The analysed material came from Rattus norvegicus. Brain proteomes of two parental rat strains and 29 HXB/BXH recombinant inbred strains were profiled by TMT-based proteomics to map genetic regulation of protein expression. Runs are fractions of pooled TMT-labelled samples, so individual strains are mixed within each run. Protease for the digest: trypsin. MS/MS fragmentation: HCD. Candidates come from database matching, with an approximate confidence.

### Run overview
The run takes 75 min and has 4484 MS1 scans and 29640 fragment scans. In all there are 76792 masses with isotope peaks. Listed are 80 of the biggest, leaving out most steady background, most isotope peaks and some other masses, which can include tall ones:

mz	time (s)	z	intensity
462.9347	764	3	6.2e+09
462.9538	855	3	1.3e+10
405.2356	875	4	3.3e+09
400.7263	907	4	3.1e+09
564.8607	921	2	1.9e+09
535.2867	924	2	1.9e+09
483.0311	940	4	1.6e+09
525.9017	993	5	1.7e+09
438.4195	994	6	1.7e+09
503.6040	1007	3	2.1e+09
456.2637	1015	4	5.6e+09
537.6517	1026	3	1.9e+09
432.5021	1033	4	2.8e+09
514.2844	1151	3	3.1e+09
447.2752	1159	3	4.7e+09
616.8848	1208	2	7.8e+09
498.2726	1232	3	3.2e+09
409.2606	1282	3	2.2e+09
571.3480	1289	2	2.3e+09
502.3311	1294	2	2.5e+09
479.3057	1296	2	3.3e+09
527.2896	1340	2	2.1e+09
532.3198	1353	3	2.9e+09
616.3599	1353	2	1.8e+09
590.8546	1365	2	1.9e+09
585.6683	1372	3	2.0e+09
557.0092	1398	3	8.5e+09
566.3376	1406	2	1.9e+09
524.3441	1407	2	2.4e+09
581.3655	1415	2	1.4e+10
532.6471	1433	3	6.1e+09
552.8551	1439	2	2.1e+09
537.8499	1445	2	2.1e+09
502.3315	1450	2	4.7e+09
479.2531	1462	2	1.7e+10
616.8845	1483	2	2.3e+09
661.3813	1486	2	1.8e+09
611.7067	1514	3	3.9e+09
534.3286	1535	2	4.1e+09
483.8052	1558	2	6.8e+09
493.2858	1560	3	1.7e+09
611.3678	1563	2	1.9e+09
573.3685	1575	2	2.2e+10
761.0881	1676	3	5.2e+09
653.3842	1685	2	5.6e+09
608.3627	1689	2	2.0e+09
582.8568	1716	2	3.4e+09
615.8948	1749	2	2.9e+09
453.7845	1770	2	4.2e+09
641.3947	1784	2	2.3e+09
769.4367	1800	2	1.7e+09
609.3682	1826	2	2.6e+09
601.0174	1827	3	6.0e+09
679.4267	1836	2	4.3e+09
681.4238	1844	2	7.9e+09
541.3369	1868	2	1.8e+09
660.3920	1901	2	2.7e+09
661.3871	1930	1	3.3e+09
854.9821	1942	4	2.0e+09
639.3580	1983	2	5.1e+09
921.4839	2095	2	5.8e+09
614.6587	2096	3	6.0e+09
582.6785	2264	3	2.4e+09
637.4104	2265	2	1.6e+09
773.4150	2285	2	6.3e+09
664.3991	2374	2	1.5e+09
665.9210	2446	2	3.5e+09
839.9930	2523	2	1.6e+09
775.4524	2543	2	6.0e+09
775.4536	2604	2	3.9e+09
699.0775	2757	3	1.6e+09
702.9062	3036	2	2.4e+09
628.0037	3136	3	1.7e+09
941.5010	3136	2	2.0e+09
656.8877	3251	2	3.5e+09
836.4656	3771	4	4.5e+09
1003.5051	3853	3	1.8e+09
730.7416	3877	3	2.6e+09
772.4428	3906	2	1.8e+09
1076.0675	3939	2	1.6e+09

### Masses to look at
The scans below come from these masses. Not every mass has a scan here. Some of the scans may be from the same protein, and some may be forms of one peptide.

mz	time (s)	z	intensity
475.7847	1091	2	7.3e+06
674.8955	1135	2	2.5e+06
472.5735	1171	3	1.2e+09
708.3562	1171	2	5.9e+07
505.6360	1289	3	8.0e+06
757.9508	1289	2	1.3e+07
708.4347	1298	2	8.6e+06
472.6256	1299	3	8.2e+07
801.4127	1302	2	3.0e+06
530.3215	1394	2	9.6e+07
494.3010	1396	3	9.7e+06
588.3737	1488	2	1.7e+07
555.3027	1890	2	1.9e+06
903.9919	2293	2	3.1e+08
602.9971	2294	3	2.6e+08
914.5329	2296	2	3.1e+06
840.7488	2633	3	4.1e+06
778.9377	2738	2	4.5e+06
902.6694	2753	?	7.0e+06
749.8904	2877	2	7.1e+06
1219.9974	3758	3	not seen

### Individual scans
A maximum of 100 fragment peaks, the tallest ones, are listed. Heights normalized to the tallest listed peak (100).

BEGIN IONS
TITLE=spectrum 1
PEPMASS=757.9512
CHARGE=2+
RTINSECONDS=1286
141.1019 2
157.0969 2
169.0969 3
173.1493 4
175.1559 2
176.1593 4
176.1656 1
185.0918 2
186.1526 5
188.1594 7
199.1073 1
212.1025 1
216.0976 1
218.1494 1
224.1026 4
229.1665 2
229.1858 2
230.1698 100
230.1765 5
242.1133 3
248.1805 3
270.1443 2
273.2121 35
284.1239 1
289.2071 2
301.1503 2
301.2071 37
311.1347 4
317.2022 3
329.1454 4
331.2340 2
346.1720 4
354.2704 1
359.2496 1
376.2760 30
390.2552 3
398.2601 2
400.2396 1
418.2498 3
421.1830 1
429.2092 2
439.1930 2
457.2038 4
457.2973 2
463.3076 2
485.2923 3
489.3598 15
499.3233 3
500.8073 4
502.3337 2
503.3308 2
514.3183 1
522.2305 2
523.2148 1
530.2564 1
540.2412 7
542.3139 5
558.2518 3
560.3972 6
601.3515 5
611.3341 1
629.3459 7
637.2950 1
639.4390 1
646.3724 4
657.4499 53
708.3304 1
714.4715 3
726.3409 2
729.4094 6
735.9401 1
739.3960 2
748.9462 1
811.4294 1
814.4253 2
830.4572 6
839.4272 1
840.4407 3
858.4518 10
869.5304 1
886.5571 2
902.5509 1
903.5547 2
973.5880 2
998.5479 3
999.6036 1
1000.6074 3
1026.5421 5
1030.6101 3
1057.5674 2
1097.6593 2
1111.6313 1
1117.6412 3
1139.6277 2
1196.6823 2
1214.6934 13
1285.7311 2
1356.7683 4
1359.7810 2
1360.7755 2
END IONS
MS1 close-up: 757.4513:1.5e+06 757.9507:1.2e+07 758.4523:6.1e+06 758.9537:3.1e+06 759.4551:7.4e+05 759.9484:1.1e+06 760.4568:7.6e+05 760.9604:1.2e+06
Candidates, best first: {"[TMT6plex]-APSGSQTPALK[TMT6plex]": "confident"}
Source protein: DDHD domain containing 1 (Ddhd1, A0A8I5ZSB2)
Peaks accounted for: int. PA-CO (141.1019) | int. PS-CO (157.0969) | int. PA (169.0969) | int. PS (185.0918) | int. TP (199.1073) | int. SQ (216.0976) | int. PSG-H2O (224.1026) | cleaved tag (230.1698) | int. PSG (242.1133) | int. TPA (270.1443) | a1 (273.2121) | b1 (301.2071) | int. PSGS (329.1454) | y1-NH3 (359.2496) | y1 (376.2760) | b2 (398.2601) | int. PSGSQ (457.2038) | a3 (457.2973) | b3 (485.2923) | y2 (489.3598) | a4 (514.3183) | b4 (542.3139) | int. PSGSQT (558.2518) | y3 (560.3972) | a5 (601.3515) | b5-H2O (611.3341) | b5 (629.3459) | y4-H2O (639.4390) | y4 (657.4499) | b6-H2O (739.3960) | p-H2O 2+ (748.9462) | a7 (830.4572) | b7-H2O (840.4407) | b7 (858.4518) | y6-NH3 (869.5304) | y6 (886.5571) | y7 (973.5880) | a9 (998.5479) | b9 (1026.5421) | y8 (1030.6101) | a10 (1111.6313) | y9 (1117.6412) | b10 (1139.6277) | y10-H2O (1196.6823) | y10 (1214.6934)

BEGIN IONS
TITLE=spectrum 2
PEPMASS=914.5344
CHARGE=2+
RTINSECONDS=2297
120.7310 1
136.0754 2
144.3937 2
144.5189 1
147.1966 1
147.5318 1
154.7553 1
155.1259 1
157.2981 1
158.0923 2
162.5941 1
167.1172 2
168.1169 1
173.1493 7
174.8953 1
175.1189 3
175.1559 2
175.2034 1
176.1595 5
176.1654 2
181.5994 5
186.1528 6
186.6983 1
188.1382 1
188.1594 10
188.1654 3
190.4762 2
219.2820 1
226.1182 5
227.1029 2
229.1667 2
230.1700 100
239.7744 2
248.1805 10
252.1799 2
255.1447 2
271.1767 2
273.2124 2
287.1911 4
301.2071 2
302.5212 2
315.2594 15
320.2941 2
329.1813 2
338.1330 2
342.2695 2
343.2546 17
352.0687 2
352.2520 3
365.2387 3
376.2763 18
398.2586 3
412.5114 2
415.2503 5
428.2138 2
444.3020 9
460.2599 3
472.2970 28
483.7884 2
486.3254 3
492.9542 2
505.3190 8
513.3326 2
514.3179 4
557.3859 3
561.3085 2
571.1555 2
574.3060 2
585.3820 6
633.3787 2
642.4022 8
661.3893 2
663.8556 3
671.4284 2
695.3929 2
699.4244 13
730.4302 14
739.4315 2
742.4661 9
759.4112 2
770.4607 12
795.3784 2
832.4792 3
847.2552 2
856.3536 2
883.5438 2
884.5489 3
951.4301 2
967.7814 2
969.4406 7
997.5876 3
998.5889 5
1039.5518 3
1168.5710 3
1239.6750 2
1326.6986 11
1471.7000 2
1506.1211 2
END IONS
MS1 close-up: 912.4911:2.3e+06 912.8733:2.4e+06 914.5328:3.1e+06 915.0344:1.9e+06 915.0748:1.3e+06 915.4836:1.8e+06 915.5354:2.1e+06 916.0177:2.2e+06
Candidates, best first: {"[TMT6plex]-LELGGALNTPQEK[TMT6plex]": "confident"}
Source protein: Bardet-Biedl syndrome 7 protein homolog (Bbs7, Q66H90)
Peaks accounted for: cleaved tag (230.1700) | a1 (315.2594) | int. LNT (329.1813) | b1 (343.2546) | y1 (376.2763) | a2 (444.3020) | b2 (472.2970) | y2 (505.3190) | a3 (557.3859) | b3 (585.3820) | y3 (633.3787) | b4 (642.4022) | a5 (671.4284) | b5 (699.4244) | y4 (730.4302) | a6 (742.4661) | b6 (770.4607) | b7 (883.5438) | b8 (997.5876)

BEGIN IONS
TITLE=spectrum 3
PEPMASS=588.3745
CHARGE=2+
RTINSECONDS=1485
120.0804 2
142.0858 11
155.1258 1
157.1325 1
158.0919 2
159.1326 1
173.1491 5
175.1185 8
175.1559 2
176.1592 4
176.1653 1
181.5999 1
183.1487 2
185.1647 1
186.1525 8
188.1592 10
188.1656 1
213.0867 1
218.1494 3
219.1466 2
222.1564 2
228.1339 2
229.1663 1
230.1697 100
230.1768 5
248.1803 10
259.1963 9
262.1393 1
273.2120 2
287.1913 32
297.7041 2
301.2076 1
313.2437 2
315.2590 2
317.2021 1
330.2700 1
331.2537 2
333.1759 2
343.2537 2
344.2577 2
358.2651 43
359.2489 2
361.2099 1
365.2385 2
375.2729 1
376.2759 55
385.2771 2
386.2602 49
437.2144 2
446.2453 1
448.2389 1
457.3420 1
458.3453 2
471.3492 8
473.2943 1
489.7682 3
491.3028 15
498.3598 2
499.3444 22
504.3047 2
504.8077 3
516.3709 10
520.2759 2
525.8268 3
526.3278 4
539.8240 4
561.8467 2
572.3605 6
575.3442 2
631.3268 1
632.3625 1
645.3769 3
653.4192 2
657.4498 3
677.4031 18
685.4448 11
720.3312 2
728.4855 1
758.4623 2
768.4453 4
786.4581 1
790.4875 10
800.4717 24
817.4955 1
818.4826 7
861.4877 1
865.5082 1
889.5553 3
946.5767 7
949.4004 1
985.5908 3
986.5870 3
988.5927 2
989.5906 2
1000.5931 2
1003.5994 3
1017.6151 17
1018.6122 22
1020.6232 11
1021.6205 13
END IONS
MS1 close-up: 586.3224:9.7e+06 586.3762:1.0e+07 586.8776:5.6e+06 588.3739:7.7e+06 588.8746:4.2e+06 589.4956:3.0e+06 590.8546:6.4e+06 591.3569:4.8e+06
Candidates, best first: {"[TMT6plex]-GVSLVDK[TMT6plex]": "probable"}
Source protein: Leucine rich repeat containing 43 (Lrrc43, A0A8I6ANQ5)
Peaks accounted for: cleaved tag (230.1697) | a1 (259.1963) | b1 (287.1913) | a2 (358.2651) | y1-NH3 (359.2489) | y1 (376.2759) | b2 (386.2602) | b3 (473.2943) | y2 (491.3028) | y3-H2O (572.3605) | a5 (657.4498) | b5 (685.4448) | y5 (790.4875) | b6 (800.4717) | y6 (889.5553)

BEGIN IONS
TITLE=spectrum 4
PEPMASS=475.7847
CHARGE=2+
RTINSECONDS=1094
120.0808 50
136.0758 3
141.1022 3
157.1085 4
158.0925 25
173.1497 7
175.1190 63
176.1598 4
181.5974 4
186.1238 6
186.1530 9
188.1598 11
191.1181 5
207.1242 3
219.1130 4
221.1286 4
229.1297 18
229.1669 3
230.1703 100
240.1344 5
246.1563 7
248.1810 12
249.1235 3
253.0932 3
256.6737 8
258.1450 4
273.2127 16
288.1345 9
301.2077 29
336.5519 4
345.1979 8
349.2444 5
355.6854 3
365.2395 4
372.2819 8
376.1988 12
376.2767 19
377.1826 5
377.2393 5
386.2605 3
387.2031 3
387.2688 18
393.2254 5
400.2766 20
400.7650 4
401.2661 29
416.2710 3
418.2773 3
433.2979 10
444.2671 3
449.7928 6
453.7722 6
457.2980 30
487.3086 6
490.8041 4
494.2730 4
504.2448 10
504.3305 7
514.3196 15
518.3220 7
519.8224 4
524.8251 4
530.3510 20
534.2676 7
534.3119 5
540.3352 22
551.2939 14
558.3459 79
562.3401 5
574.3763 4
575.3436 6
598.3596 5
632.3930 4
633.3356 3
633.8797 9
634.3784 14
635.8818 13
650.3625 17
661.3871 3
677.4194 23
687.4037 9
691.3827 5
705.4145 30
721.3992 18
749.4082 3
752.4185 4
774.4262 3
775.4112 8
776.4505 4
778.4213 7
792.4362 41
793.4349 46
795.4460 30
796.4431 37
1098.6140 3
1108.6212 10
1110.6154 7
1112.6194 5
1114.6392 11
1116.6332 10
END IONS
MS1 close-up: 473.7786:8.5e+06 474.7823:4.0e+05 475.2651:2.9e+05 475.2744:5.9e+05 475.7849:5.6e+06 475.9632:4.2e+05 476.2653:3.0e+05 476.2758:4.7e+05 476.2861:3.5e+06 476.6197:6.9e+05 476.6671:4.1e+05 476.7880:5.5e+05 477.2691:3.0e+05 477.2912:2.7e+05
Candidates, best first: {"[TMT6plex]-AVGTFAR": "confident"}
Source protein: Metastasis-associated gene family, member 2 (Mta2, B2GV01)
Peaks accounted for: immonium F (120.0808) | y1-H2O (157.1085) | y1-NH3 (158.0925) | y1 (175.1190) | y2-NH3 (229.1297) | cleaved tag (230.1703) | int. VGT-H2O (240.1344) | y2 (246.1563) | int. VGT (258.1450) | a1 (273.2127) | b1 (301.2077) | a2 (372.2819) | y3-NH3 (376.1988) | int. GTFA (377.1826) | y3 (393.2254) | b2 (400.2766) | b3 (457.2980) | y4 (494.2730) | a4 (530.3510) | y5-NH3 (534.2676) | b4-H2O (540.3352) | y5 (551.2939) | b4 (558.3459) | y6-NH3 (633.3356) | y6 (650.3625) | a5 (677.4194) | b5-H2O (687.4037) | b5 (705.4145) | b6 (776.4505)

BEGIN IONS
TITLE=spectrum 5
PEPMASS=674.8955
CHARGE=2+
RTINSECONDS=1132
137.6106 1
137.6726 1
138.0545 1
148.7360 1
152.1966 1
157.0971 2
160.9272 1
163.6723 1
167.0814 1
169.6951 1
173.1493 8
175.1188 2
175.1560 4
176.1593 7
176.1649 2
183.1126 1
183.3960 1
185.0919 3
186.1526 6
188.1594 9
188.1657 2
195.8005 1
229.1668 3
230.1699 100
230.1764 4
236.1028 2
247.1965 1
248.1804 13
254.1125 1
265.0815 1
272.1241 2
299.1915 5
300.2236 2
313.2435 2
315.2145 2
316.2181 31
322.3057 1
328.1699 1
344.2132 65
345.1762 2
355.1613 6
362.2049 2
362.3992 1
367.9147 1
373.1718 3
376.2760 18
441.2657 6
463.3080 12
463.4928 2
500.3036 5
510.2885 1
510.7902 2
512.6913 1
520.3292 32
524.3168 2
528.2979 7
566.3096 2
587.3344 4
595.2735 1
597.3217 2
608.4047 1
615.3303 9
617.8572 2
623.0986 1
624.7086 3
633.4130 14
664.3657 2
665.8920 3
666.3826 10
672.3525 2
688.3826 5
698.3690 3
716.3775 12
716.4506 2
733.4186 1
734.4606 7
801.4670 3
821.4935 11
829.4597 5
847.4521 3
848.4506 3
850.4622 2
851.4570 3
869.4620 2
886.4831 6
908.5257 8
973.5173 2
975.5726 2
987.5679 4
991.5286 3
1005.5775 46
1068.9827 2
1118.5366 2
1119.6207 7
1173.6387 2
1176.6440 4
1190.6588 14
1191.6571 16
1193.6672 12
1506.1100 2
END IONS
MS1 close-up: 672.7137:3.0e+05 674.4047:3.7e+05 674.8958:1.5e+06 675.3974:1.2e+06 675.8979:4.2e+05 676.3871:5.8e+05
Candidates, best first: {"[TMT6plex]-NPSSTLGSK[TMT6plex]": "confident"}
Source protein: DCN1-like protein 3 (Dcun1d3, Q4V8B2)
Peaks accounted for: int. PS-CO (157.0971) | int. PS-H2O (167.0814) | int. PS (185.0919) | cleaved tag (230.1699) | int. PSS-H2O (254.1125) | int. PSS (272.1241) | a1 (316.2181) | b1 (344.2132) | int. PSST (373.1718) | y1 (376.2760) | b2 (441.2657) | y2 (463.3080) | a3 (500.3036) | b3-H2O (510.2885) | y3 (520.3292) | b3 (528.2979) | a4 (587.3344) | b4-H2O (597.3217) | b4 (615.3303) | y4 (633.4130) | p-H2O 2+ (665.8920) | p-NH3 2+ (666.3826) | a5 (688.3826) | b5-H2O (698.3690) | b5 (716.3775) | y5-H2O (716.4506) | y5 (734.4606) | a6 (801.4670) | y6 (821.4935) | b6 (829.4597) | b7-NH3 (869.4620) | b7 (886.4831) | y7 (908.5257) | b8 (973.5173) | y8-H2O (987.5679) | y8 (1005.5775)

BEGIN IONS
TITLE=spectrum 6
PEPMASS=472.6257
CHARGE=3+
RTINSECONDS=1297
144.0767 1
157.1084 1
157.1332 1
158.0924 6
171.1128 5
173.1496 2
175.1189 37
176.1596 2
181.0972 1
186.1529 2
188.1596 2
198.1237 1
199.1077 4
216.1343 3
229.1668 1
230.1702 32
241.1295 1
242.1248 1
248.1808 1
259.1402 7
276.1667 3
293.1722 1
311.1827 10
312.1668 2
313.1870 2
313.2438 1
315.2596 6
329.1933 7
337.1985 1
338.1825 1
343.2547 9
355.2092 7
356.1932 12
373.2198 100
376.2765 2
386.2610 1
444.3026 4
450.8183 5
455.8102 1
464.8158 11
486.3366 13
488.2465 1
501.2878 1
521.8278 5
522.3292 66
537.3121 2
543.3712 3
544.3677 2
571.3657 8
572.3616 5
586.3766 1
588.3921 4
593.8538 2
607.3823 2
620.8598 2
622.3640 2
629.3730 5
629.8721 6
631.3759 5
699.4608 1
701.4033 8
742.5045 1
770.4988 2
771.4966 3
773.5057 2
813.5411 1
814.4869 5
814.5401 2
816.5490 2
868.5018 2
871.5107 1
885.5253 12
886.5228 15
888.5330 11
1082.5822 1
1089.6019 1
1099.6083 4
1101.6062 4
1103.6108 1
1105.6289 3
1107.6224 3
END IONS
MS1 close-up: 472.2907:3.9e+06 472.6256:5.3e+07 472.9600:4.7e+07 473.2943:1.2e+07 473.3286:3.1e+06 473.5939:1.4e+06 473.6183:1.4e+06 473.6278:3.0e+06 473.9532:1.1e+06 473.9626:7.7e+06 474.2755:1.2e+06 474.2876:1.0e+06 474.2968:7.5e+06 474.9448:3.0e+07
Candidates, best first: {"[TMT6plex]-LEVK[TMT6plex]DPTR": "confident"}
Source protein: Neurofascin (Nfasc, P97685)
Peaks accounted for: y1-H2O (157.1084) | y1-NH3 (158.0924) | int. PT-CO (171.1128) | y1 (175.1189) | int. PT-H2O (181.0972) | int. PT (199.1077) | cleaved tag (230.1702) | y2-NH3 (259.1402) | y2 (276.1667) | a1 (315.2596) | b1 (343.2547) | y3-H2O (355.2092) | y3-NH3 (356.1932) | y3 (373.2198) | a2 (444.3026) | b4-H2O 2+ (455.8102) | b4 2+ (464.8158) | y4 (488.2465) | b5 2+ (522.3292) | y7 2+ (537.3121) | a3 (543.3712) | b3 (571.3657) | int. VK[TMT6plex]D (572.3616) | int. EVK[TMT6plex] (586.3766) | int. EVK[TMT6plex]D (701.4033)

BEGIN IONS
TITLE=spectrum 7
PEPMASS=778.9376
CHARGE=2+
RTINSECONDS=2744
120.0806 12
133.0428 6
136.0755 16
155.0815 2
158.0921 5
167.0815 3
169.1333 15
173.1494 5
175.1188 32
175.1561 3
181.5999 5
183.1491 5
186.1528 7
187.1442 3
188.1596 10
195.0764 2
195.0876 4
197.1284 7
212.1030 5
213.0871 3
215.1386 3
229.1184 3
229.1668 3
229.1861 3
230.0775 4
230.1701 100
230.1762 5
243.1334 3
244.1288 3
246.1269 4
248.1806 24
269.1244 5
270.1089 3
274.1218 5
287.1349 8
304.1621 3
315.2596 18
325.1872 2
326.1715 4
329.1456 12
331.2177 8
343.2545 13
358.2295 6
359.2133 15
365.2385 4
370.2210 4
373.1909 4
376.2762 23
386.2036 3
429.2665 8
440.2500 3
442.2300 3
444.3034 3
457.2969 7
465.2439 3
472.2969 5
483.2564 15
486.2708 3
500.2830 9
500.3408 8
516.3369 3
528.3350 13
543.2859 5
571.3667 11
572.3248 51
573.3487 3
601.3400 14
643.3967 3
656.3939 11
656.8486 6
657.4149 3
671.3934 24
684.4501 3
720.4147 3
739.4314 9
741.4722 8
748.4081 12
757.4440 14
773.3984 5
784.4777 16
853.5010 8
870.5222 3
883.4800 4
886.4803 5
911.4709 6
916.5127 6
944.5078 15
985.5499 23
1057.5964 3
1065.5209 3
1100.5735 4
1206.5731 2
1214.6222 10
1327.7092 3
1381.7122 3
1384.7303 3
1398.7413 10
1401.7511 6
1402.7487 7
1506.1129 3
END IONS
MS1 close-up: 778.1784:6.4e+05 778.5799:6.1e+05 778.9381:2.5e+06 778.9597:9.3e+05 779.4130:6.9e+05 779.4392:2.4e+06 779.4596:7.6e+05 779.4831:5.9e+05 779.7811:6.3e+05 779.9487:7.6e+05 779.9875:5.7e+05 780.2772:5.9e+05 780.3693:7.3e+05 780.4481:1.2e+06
Candidates, best first: {"[TMT6plex]-INDVIC[Carbamidomethyl]LPVER": "confident"}
Source protein: Bardet-Biedl syndrome 7 protein homolog (Bbs7, Q66H90)
Peaks accounted for: immonium C(cam) (133.0428) | y1-NH3 (158.0921) | y1 (175.1188) | cleaved tag (230.1701) | y2-NH3 (287.1349) | y2 (304.1621) | a1 (315.2596) | int. PVE (326.1715) | int. NDV (329.1456) | b1 (343.2545) | int. VIC[Carbamidomethyl] (373.1909) | y3-NH3 (386.2036) | int. NDVI (442.2300) | b2 (457.2969) | y4-NH3 (483.2564) | y4 (500.2830) | b3 (572.3248) | a4 (643.3967) | b4 (671.3934) | y6 (773.3984) | b5 (784.4777) | y7 (886.4803) | a6 (916.5127) | b6 (944.5078) | y8 (985.5499) | b7 (1057.5964) | y9 (1100.5735) | y10 (1214.6222)

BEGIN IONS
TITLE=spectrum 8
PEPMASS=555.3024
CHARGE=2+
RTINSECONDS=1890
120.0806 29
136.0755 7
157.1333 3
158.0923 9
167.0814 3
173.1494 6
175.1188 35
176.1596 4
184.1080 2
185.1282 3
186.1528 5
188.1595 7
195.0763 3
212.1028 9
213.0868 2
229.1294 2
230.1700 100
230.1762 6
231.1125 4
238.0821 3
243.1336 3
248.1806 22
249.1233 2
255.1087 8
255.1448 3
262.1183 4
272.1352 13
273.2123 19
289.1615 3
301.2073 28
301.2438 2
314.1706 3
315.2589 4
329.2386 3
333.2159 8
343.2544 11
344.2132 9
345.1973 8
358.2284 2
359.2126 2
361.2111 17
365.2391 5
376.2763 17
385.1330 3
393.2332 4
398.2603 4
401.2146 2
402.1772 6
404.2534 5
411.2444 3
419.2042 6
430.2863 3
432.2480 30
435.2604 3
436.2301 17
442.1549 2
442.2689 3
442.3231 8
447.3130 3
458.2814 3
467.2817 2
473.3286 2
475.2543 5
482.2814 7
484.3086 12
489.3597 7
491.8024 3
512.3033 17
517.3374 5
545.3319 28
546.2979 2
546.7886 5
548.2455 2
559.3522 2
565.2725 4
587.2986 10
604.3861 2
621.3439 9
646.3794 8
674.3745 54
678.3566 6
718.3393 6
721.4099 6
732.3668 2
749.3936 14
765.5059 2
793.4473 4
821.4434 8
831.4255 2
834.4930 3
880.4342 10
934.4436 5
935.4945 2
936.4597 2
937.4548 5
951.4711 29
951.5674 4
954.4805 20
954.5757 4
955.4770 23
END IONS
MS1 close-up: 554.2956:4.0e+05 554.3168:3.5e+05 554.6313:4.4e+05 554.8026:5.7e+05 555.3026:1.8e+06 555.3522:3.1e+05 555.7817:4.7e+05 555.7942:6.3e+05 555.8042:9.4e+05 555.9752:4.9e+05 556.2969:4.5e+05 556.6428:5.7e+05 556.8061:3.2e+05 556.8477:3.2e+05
Candidates, best first: {"[TMT6plex]-MALEFNR": "confident"}
Source protein: TNFAIP3-interacting protein 1 (Tnip1, A6HEJ9)
Peaks accounted for: immonium F (120.0806) | y1-NH3 (158.0923) | y1 (175.1188) | cleaved tag (230.1700) | y2-NH3 (272.1352) | y2 (289.1615) | int. ALE (314.1706) | a1 (333.2159) | b1 (361.2111) | a2 (404.2534) | y3-NH3 (419.2042) | b2 (432.2480) | y3 (436.2301) | a3 (517.3374) | b3 (545.3319) | p-H2O 2+ (546.2979) | p-NH3 2+ (546.7886) | y4-NH3 (548.2455) | y4 (565.2725) | a4 (646.3794) | b4 (674.3745) | y5 (678.3566) | y6-NH3 (732.3668) | y6 (749.3936) | a5 (793.4473) | b5 (821.4434) | b6 (935.4945)

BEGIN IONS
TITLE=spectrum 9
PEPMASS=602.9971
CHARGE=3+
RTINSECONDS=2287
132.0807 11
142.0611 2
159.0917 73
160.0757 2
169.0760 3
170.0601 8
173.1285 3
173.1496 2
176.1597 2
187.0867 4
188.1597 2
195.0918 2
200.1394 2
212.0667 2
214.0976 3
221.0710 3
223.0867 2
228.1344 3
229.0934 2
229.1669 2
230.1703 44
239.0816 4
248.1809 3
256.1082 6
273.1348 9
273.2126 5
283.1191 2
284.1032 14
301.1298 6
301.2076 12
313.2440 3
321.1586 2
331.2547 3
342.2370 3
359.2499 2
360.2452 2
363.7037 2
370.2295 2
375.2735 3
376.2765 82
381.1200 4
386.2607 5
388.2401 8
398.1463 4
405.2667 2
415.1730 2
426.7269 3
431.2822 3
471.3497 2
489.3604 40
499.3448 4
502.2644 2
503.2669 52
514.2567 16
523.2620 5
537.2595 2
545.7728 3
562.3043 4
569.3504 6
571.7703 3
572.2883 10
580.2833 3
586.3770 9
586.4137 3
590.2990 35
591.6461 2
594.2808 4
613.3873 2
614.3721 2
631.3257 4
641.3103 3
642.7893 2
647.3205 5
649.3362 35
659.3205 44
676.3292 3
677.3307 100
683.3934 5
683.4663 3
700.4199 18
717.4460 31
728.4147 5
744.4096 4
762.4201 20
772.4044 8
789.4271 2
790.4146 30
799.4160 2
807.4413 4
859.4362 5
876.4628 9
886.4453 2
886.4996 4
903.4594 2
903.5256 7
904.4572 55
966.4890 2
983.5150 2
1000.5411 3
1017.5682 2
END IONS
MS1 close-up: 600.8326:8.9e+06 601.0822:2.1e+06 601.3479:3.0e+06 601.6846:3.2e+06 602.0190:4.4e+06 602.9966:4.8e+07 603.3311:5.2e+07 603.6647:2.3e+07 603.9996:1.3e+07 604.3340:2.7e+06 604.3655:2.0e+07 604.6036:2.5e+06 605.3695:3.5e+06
Candidates, best first: {"[TMT6plex]-ASDSSINWNNLK[TMT6plex]": "confident"}
Source protein: Serotransferrin (Tf, P12346)
Peaks accounted for: immonium W (159.0917) | int. IN-CO (200.1394) | int. IN (228.1344) | int. NN (229.0934) | cleaved tag (230.1703) | int. NW-CO (273.1348) | a1 (273.2126) | int. NW (301.1298) | b1 (301.2076) | y1-NH3 (359.2499) | a2 (360.2452) | b2-H2O (370.2295) | y1 (376.2765) | b2 (388.2401) | int. NWN (415.1730) | y2-H2O (471.3497) | y2 (489.3604) | b3 (503.2669) | a4 (562.3043) | b4-H2O (572.2883) | y3-NH3 (586.3770) | b4 (590.2990) | a5 (649.3362) | b5-H2O (659.3205) | b5 (677.3307) | y4-NH3 (700.4199) | y4 (717.4460) | a6 (762.4201) | b6-H2O (772.4044) | b6 (790.4146) | a7 (876.4628) | b7-H2O (886.4453) | y5-NH3 (886.4996) | y5 (903.5256) | b7 (904.4572) | y6-NH3 (1000.5411) | y6 (1017.5682)

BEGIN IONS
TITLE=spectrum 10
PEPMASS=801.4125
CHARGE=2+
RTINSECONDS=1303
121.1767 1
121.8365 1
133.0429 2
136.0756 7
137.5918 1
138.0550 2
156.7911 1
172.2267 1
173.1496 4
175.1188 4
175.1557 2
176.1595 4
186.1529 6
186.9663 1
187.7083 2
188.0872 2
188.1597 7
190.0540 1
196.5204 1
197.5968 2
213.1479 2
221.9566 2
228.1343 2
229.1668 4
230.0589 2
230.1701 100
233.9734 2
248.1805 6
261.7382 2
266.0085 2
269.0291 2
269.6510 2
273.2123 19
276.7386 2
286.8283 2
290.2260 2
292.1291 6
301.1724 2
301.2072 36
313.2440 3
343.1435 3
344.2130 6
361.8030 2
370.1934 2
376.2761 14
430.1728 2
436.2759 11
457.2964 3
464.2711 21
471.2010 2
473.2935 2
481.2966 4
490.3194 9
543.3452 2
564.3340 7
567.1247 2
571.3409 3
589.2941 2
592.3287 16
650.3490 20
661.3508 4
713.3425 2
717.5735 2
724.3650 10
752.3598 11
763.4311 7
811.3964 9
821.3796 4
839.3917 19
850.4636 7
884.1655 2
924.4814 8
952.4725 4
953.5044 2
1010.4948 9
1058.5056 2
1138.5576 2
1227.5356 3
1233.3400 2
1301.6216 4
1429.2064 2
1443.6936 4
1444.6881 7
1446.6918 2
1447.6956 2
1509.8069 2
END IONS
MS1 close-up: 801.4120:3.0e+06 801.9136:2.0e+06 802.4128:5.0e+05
Candidates, best first: {"[TMT6plex]-AYQC[Carbamidomethyl]SIC[Carbamidomethyl]NK[TMT6plex]": "confident"}
Source protein: Zinc finger and BTB domain containing 20 (Zbtb20, D4A1U1)
Peaks accounted for: immonium C(cam) (133.0429) | immonium Y (136.0756) | cleaved tag (230.1701) | a1 (273.2123) | int. YQ (292.1291) | b1 (301.2072) | y1 (376.2761) | a2 (436.2759) | b2 (464.2711) | y2-NH3 (473.2935) | y2 (490.3194) | a3 (564.3340) | b3 (592.3287) | y3 (650.3490) | a4 (724.3650) | b4 (752.3598) | y4 (763.4311) | a5 (811.3964) | b5-H2O (821.3796) | b5 (839.3917) | y5 (850.4636) | a6 (924.4814) | b6 (952.4725) | y6 (1010.4948) | y7 (1138.5576) | y8 (1301.6216)

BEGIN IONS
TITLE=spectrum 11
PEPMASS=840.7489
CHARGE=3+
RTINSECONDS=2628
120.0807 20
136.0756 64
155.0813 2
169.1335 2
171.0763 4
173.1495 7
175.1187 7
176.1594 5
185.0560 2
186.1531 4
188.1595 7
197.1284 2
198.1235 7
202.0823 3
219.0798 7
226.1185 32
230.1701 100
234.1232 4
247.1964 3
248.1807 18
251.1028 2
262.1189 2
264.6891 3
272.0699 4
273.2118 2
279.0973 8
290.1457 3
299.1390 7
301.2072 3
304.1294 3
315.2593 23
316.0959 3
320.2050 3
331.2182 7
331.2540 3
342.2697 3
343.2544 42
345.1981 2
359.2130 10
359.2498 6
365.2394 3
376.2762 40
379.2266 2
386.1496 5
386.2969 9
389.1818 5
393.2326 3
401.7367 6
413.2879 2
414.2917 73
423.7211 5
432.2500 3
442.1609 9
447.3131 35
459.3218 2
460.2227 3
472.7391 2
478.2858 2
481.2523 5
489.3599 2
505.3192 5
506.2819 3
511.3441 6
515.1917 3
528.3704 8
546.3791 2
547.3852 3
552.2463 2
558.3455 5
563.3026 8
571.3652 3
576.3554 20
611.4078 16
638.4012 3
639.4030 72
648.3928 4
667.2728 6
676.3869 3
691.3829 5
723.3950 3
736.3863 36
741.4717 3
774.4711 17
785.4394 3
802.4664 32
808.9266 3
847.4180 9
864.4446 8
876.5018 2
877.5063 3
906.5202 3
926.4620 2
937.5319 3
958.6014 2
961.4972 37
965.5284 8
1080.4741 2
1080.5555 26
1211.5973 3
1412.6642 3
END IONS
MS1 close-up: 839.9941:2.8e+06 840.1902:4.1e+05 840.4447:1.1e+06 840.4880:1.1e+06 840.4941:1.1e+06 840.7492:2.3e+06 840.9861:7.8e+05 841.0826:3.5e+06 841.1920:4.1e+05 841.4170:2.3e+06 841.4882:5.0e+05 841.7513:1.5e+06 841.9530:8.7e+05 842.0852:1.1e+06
Candidates, best first: {"[TMT6plex]-IAPQYYDMSNFPQC[Carbamidomethyl]EAK[TMT6plex]": "confident"}
Source protein: RNA helicase (Dhx15, D3ZD97)
Peaks accounted for: immonium F (120.0807) | immonium Y (136.0756) | int. PQ-CO (198.1235) | int. SN (202.0823) | int. MS (219.0798) | int. PQ (226.1185) | cleaved tag (230.1701) | int. NF-CO (234.1232) | int. YD-CO (251.1028) | int. NF (262.1189) | int. YD (279.0973) | a1 (315.2593) | b1 (343.2544) | y1-NH3 (359.2498) | y1 (376.2762) | int. PQC[Carbamidomethyl] (386.1496) | a2 (386.2969) | int. PQY (389.1818) | b2 (414.2917) | y5-H2O 2+ (423.7211) | int. YYD (442.1609) | y2 (447.3131) | int. APQY (460.2227) | y6-NH3 2+ (472.7391) | y6 2+ (481.2523) | b3 (511.3441) | int. PQC[Carbamidomethyl]E (515.1917) | int. PQYY (552.2463) | y3-H2O (558.3455) | y3 (576.3554) | a4 (611.4078) | b4 (639.4030) | int. PQYYD (667.2728) | y4 (736.3863) | a5 (774.4711) | b5-NH3 (785.4394) | b5 (802.4664) | y5-NH3 (847.4180) | y5 (864.4446) | a6 (937.5319) | y6 (961.4972) | b6 (965.5284) | b7 (1080.5555) | b8 (1211.5973) | b10 (1412.6642)

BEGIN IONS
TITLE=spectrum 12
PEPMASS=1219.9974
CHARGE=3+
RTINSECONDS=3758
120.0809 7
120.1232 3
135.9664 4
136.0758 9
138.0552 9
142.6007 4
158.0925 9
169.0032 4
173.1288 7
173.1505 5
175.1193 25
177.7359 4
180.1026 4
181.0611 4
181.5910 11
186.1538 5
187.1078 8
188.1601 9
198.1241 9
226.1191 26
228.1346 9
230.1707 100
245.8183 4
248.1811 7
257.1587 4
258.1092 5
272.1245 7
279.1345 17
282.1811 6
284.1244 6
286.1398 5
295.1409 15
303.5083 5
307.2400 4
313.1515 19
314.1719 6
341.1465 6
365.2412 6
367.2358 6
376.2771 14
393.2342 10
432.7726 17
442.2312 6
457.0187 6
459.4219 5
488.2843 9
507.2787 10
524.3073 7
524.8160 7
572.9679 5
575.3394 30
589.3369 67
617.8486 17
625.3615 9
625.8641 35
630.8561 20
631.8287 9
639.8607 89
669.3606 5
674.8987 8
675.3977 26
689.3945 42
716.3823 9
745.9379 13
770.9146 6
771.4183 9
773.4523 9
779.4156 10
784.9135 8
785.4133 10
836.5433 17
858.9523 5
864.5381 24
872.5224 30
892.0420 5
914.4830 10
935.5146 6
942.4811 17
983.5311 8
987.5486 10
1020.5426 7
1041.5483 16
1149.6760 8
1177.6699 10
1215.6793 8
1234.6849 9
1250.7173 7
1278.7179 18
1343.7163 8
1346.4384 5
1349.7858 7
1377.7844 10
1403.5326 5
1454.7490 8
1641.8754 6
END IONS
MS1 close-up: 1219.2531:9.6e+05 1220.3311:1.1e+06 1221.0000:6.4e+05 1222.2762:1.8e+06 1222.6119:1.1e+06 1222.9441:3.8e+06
Candidates, best first: {"[TMT6plex]-YNK[TMT6plex]PSETVIPQSVDGLQENLDVVVSLAER": "confident"}
Source protein: CDC16 cell division cycle 16 homolog (S. cerevisiae) (Cdc16, Q4V884)
Peaks accounted for: immonium Y (136.0758) | y1-NH3 (158.0925) | y1 (175.1193) | int. SV (187.1078) | int. PQ-CO (198.1241) | int. PQ (226.1191) | int. NL (228.1346) | cleaved tag (230.1707) | int. QE (258.1092) | int. VDG (272.1245) | int. DGL (286.1398) | int. PQS-H2O (295.1409) | int. PQS (313.1515) | int. DVV (314.1719) | a1 (365.2412) | b1 (393.2342) | b3 2+ (432.7726) | int. NLDV (442.2312) | y4 (488.2843) | b2 (507.2787) | b5 2+ (524.8160) | b6 2+ (589.3369) | b7-H2O 2+ (630.8561) | b7 2+ (639.8607) | b8 2+ (689.3945) | b9 2+ (745.9379) | y7 (773.4523) | a3 (836.5433) | b3 (864.5381) | y8 (872.5224) | y9 (987.5486) | a6 (1149.6760) | b6 (1177.6699) | a7 (1250.7173) | b7 (1278.7179) | y12 (1343.7163) | a8 (1349.7858) | b8 (1377.7844) | y13-NH3 (1454.7490) | y15 (1641.8754)

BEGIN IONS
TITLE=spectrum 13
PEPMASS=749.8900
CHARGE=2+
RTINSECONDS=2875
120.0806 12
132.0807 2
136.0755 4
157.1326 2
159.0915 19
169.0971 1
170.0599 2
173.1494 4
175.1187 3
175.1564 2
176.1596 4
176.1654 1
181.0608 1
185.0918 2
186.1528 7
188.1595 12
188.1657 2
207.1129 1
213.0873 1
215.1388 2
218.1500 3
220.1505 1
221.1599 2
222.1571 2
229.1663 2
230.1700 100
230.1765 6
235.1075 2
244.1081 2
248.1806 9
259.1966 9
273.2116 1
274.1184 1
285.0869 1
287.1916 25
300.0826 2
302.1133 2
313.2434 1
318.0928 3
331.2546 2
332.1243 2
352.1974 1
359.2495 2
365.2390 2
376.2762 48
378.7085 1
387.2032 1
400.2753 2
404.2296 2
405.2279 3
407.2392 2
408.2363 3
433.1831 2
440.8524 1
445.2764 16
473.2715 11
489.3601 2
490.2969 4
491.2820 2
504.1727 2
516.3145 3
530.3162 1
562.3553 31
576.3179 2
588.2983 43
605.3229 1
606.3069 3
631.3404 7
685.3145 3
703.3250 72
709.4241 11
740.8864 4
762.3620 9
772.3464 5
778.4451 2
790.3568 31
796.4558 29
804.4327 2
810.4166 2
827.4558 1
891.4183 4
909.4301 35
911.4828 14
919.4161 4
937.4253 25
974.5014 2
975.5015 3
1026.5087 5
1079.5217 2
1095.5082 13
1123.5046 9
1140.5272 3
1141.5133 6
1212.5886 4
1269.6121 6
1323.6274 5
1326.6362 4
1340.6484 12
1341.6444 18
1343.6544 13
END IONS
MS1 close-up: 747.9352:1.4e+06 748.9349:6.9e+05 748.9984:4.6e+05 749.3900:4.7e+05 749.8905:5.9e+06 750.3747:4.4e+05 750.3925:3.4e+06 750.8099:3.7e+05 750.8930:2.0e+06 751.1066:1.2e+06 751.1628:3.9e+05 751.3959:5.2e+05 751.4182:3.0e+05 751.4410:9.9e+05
Candidates, best first: {"[TMT6plex]-GWDDSFWK[TMT6plex]": "confident"}
Source protein: FGGY carbohydrate kinase domain-containing protein (Fggy, F1LSP9)
Peaks accounted for: immonium F (120.0806) | immonium W (159.0915) | int. SF-CO (207.1129) | cleaved tag (230.1700) | int. SF (235.1075) | a1 (259.1966) | int. WD-CO (274.1184) | b1 (287.1916) | int. DDS-H2O (300.0826) | int. WD (302.1133) | int. DDS (318.0928) | y1-NH3 (359.2495) | y1 (376.2762) | a2 (445.2764) | b2 (473.2715) | int. WDDS (504.1727) | y2 (562.3553) | b3 (588.2983) | b4-H2O (685.3145) | b4 (703.3250) | y3 (709.4241) | p-H2O 2+ (740.8864) | a5 (762.3620) | b5-H2O (772.3464) | y4-H2O (778.4451) | b5 (790.3568) | y4 (796.4558) | a6 (909.4301) | y5 (911.4828) | b6-H2O (919.4161) | b6 (937.4253) | y6 (1026.5087) | a7 (1095.5082) | b7 (1123.5046) | y7 (1212.5886)

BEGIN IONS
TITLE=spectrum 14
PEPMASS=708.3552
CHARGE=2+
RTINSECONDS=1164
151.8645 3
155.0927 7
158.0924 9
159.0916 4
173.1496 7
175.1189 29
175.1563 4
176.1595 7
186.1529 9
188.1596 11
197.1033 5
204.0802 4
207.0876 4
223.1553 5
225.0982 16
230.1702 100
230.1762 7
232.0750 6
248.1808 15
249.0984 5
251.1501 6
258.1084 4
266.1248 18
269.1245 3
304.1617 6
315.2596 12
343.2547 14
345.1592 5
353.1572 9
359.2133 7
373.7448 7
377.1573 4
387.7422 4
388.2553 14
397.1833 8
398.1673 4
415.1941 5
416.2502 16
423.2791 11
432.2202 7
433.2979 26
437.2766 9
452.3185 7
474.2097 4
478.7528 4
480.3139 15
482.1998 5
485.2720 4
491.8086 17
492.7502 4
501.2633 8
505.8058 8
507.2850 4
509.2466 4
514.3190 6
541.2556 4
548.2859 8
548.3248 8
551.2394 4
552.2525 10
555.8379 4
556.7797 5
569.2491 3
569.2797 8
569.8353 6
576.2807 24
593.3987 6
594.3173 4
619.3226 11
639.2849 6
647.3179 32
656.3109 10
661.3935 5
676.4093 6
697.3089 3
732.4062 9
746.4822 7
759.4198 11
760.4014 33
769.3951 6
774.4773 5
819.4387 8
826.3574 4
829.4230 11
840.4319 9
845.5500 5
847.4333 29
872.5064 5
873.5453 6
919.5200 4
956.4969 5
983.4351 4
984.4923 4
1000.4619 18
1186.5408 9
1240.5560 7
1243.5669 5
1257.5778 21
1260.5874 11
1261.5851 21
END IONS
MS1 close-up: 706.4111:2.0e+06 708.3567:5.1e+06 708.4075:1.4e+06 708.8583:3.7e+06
Candidates, best first: {"[TMT6plex]-WC[Carbamidomethyl]ALSHQER": "confident"}
Source protein: Serotransferrin (Tf, P12346)
Peaks accounted for: y1-NH3 (158.0924) | immonium W (159.0916) | y1 (175.1189) | cleaved tag (230.1702) | y2 (304.1617) | int. C[Carbamidomethyl]AL (345.1592) | int. SHQ (353.1572) | a1 (388.2553) | y3-NH3 (415.1941) | b1 (416.2502) | y3 (432.2202) | int. SHQE (482.1998) | b6 2+ (492.7502) | a2 (548.2859) | y4-NH3 (552.2525) | b7 2+ (556.7797) | y4 (569.2797) | b2 (576.2807) | a3 (619.3226) | y5-NH3 (639.2849) | b3 (647.3179) | y5 (656.3109) | a4 (732.4062) | b4 (760.4014) | y6 (769.3951) | a5 (819.4387) | b5-H2O (829.4230) | y7 (840.4319) | b5 (847.4333) | a6 (956.4969) | y8-NH3 (983.4351) | b6 (984.4923) | y8 (1000.4619)

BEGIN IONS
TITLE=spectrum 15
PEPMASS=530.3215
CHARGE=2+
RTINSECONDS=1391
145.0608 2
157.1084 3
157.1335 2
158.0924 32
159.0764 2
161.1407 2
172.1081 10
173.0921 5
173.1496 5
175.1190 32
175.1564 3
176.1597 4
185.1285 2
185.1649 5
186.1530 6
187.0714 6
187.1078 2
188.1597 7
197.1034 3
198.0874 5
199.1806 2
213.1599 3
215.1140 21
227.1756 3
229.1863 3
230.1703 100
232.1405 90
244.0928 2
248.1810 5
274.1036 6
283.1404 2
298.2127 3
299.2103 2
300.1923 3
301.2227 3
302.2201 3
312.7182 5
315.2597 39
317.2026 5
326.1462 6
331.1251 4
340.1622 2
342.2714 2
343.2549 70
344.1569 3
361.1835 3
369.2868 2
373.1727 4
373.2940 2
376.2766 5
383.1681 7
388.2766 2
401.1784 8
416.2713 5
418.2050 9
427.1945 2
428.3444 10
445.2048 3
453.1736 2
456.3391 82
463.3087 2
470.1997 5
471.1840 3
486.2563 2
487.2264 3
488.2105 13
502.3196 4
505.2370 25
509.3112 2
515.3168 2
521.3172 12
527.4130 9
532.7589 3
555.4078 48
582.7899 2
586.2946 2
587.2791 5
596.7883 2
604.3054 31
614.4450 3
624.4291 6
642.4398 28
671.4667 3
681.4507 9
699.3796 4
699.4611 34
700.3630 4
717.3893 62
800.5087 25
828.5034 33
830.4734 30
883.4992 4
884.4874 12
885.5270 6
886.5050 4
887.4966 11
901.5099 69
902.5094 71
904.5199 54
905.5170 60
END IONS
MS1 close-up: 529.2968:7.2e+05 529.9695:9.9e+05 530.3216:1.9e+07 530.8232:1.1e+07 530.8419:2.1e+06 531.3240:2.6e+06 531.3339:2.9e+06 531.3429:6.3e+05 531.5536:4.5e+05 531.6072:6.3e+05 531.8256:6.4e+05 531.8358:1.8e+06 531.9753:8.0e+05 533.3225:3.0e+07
Candidates, best first: {"[TMT6plex]-LLVSGEGR": "confident"}
Source protein: Alanine aminotransferase 1 (Gpt, P25409)
Peaks accounted for: int. SG (145.0608) | y1-H2O (157.1084) | y1-NH3 (158.0924) | int. GE-CO (159.0764) | y1 (175.1190) | int. LV-CO (185.1649) | int. GE (187.0714) | int. VS (187.1078) | int. LV (213.1599) | y2-NH3 (215.1140) | cleaved tag (230.1703) | y2 (232.1405) | int. GEG (244.0928) | int. SGE (274.1036) | int. LVS (300.1923) | a1 (315.2597) | int. SGEG (331.1251) | b1 (343.2549) | y3-NH3 (344.1569) | y3 (361.1835) | int. VSGE (373.1727) | y4-NH3 (401.1784) | y4 (418.2050) | a2 (428.3444) | b2 (456.3391) | y5-H2O (487.2264) | y5-NH3 (488.2105) | y5 (505.2370) | p-H2O 2+ (521.3172) | a3 (527.4130) | b3 (555.4078) | y6-H2O (586.2946) | y6-NH3 (587.2791) | y6 (604.3054) | a4 (614.4450) | b4-H2O (624.4291) | b4 (642.4398) | a5 (671.4667) | b5-H2O (681.4507) | y7-H2O (699.3796) | b5 (699.4611) | y7-NH3 (700.3630) | y7 (717.3893) | a6 (800.5087) | b6 (828.5034) | b7 (885.5270)

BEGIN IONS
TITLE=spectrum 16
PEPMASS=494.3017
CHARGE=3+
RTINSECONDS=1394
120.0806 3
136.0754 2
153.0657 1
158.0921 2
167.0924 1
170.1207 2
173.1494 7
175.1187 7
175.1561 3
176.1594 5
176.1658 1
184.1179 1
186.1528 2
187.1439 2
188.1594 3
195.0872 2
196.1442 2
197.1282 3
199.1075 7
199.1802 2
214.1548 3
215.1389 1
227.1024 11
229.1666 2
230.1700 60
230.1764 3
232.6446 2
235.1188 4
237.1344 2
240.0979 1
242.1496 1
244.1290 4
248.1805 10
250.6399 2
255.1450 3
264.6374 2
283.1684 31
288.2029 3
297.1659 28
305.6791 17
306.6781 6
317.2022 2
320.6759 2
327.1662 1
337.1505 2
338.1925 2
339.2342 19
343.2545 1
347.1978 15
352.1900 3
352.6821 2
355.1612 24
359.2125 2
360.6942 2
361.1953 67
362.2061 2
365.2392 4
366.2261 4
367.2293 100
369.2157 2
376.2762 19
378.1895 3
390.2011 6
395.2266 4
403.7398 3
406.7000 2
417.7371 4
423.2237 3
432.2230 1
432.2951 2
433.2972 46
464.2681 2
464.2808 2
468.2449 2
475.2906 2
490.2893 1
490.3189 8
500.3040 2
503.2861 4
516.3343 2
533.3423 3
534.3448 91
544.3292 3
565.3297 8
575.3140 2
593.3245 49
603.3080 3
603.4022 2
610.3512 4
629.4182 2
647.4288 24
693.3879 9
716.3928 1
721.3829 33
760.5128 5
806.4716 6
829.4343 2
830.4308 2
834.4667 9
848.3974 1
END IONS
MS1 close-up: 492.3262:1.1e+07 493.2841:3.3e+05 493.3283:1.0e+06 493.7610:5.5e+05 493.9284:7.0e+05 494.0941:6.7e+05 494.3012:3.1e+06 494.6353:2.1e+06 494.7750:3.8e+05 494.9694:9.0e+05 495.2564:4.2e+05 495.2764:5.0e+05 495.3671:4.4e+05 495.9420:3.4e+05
Candidates, best first: {"[TMT6plex]-HPQELLASK[TMT6plex]": "probable", "[TMT6plex]-HPEQLLASK[TMT6plex]": "unlikely"}
Source protein: Carboxylic ester hydrolase (Ces2j, D3ZP14)
Peaks accounted for, taking the likeliest candidate: b1 2+ (184.1179) | cleaved tag (230.1700) | b2 2+ (232.6446) | int. PQE-H2O (337.1505) | a1 (339.2342) | b4-H2O 2+ (352.1900) | b4-NH3 2+ (352.6821) | int. PQE (355.1612) | b4 2+ (361.1953) | b1 (367.2293) | y1 (376.2762) | b5 2+ (417.7371) | b2 (464.2808) | int. PQEL (468.2449) | y7-H2O 2+ (500.3040) | y3-H2O (516.3343) | y3 (534.3448) | b3-NH3 (575.3140) | y4-H2O (629.4182) | y4 (647.4288) | a4 (693.3879) | b4 (721.3829) | y5 (760.5128) | a5 (806.4716) | b5 (834.4667)

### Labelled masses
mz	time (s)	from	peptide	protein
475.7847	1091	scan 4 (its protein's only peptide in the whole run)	[TMT6plex]-AVGTFAR	Mta2 (rests on one peptide)
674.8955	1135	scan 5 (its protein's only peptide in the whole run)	[TMT6plex]-NPSSTLGSK[TMT6plex]	Dcun1d3 (rests on one peptide)
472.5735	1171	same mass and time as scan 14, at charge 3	[TMT6plex]-WC[Carbamidomethyl]ALSHQER	Tf
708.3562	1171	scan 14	[TMT6plex]-WC[Carbamidomethyl]ALSHQER	Tf
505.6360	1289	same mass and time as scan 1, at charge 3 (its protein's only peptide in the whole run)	[TMT6plex]-APSGSQTPALK[TMT6plex]	Ddhd1 (rests on one peptide)
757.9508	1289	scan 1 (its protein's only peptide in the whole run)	[TMT6plex]-APSGSQTPALK[TMT6plex]	Ddhd1 (rests on one peptide)
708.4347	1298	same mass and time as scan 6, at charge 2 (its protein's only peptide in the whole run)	[TMT6plex]-LEVK[TMT6plex]DPTR	Nfasc (rests on one peptide)
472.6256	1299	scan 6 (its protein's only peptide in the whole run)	[TMT6plex]-LEVK[TMT6plex]DPTR	Nfasc (rests on one peptide)
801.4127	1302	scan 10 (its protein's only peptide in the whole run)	[TMT6plex]-AYQC[Carbamidomethyl]SIC[Carbamidomethyl]NK[TMT6plex]	Zbtb20 (rests on one peptide)
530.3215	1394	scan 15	[TMT6plex]-LLVSGEGR	Gpt
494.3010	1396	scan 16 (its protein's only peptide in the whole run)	[TMT6plex]-HPQELLASK[TMT6plex]	Ces2j (rests on one peptide)
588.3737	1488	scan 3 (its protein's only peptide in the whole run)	[TMT6plex]-GVSLVDK[TMT6plex]	Lrrc43 (rests on one peptide)
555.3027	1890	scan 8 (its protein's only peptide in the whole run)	[TMT6plex]-MALEFNR	Tnip1 (rests on one peptide)
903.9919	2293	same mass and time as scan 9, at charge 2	[TMT6plex]-ASDSSINWNNLK[TMT6plex]	Tf
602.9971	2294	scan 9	[TMT6plex]-ASDSSINWNNLK[TMT6plex]	Tf
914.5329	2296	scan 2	[TMT6plex]-LELGGALNTPQEK[TMT6plex]	Bbs7
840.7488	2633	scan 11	[TMT6plex]-IAPQYYDMSNFPQC[Carbamidomethyl]EAK[TMT6plex]	Dhx15
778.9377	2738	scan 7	[TMT6plex]-INDVIC[Carbamidomethyl]LPVER	Bbs7
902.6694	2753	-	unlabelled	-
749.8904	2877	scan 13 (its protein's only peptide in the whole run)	[TMT6plex]-GWDDSFWK[TMT6plex]	Fggy (rests on one peptide)
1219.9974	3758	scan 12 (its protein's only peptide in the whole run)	[TMT6plex]-YNK[TMT6plex]PSETVIPQSVDGLQENLDVVVSLAER	Cdc16 (rests on one peptide)

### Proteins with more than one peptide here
- Scans 2 and 7: 2 peptides of Bardet-Biedl syndrome 7 protein homolog (Bbs7, Q66H90). These scans cover residues 69-81 and 147-157 of its 715 residues.
- Scans 9 and 14: 2 peptides of Serotransferrin (Tf, P12346). These scans cover residues 362-370 and 455-466 of its 698 residues.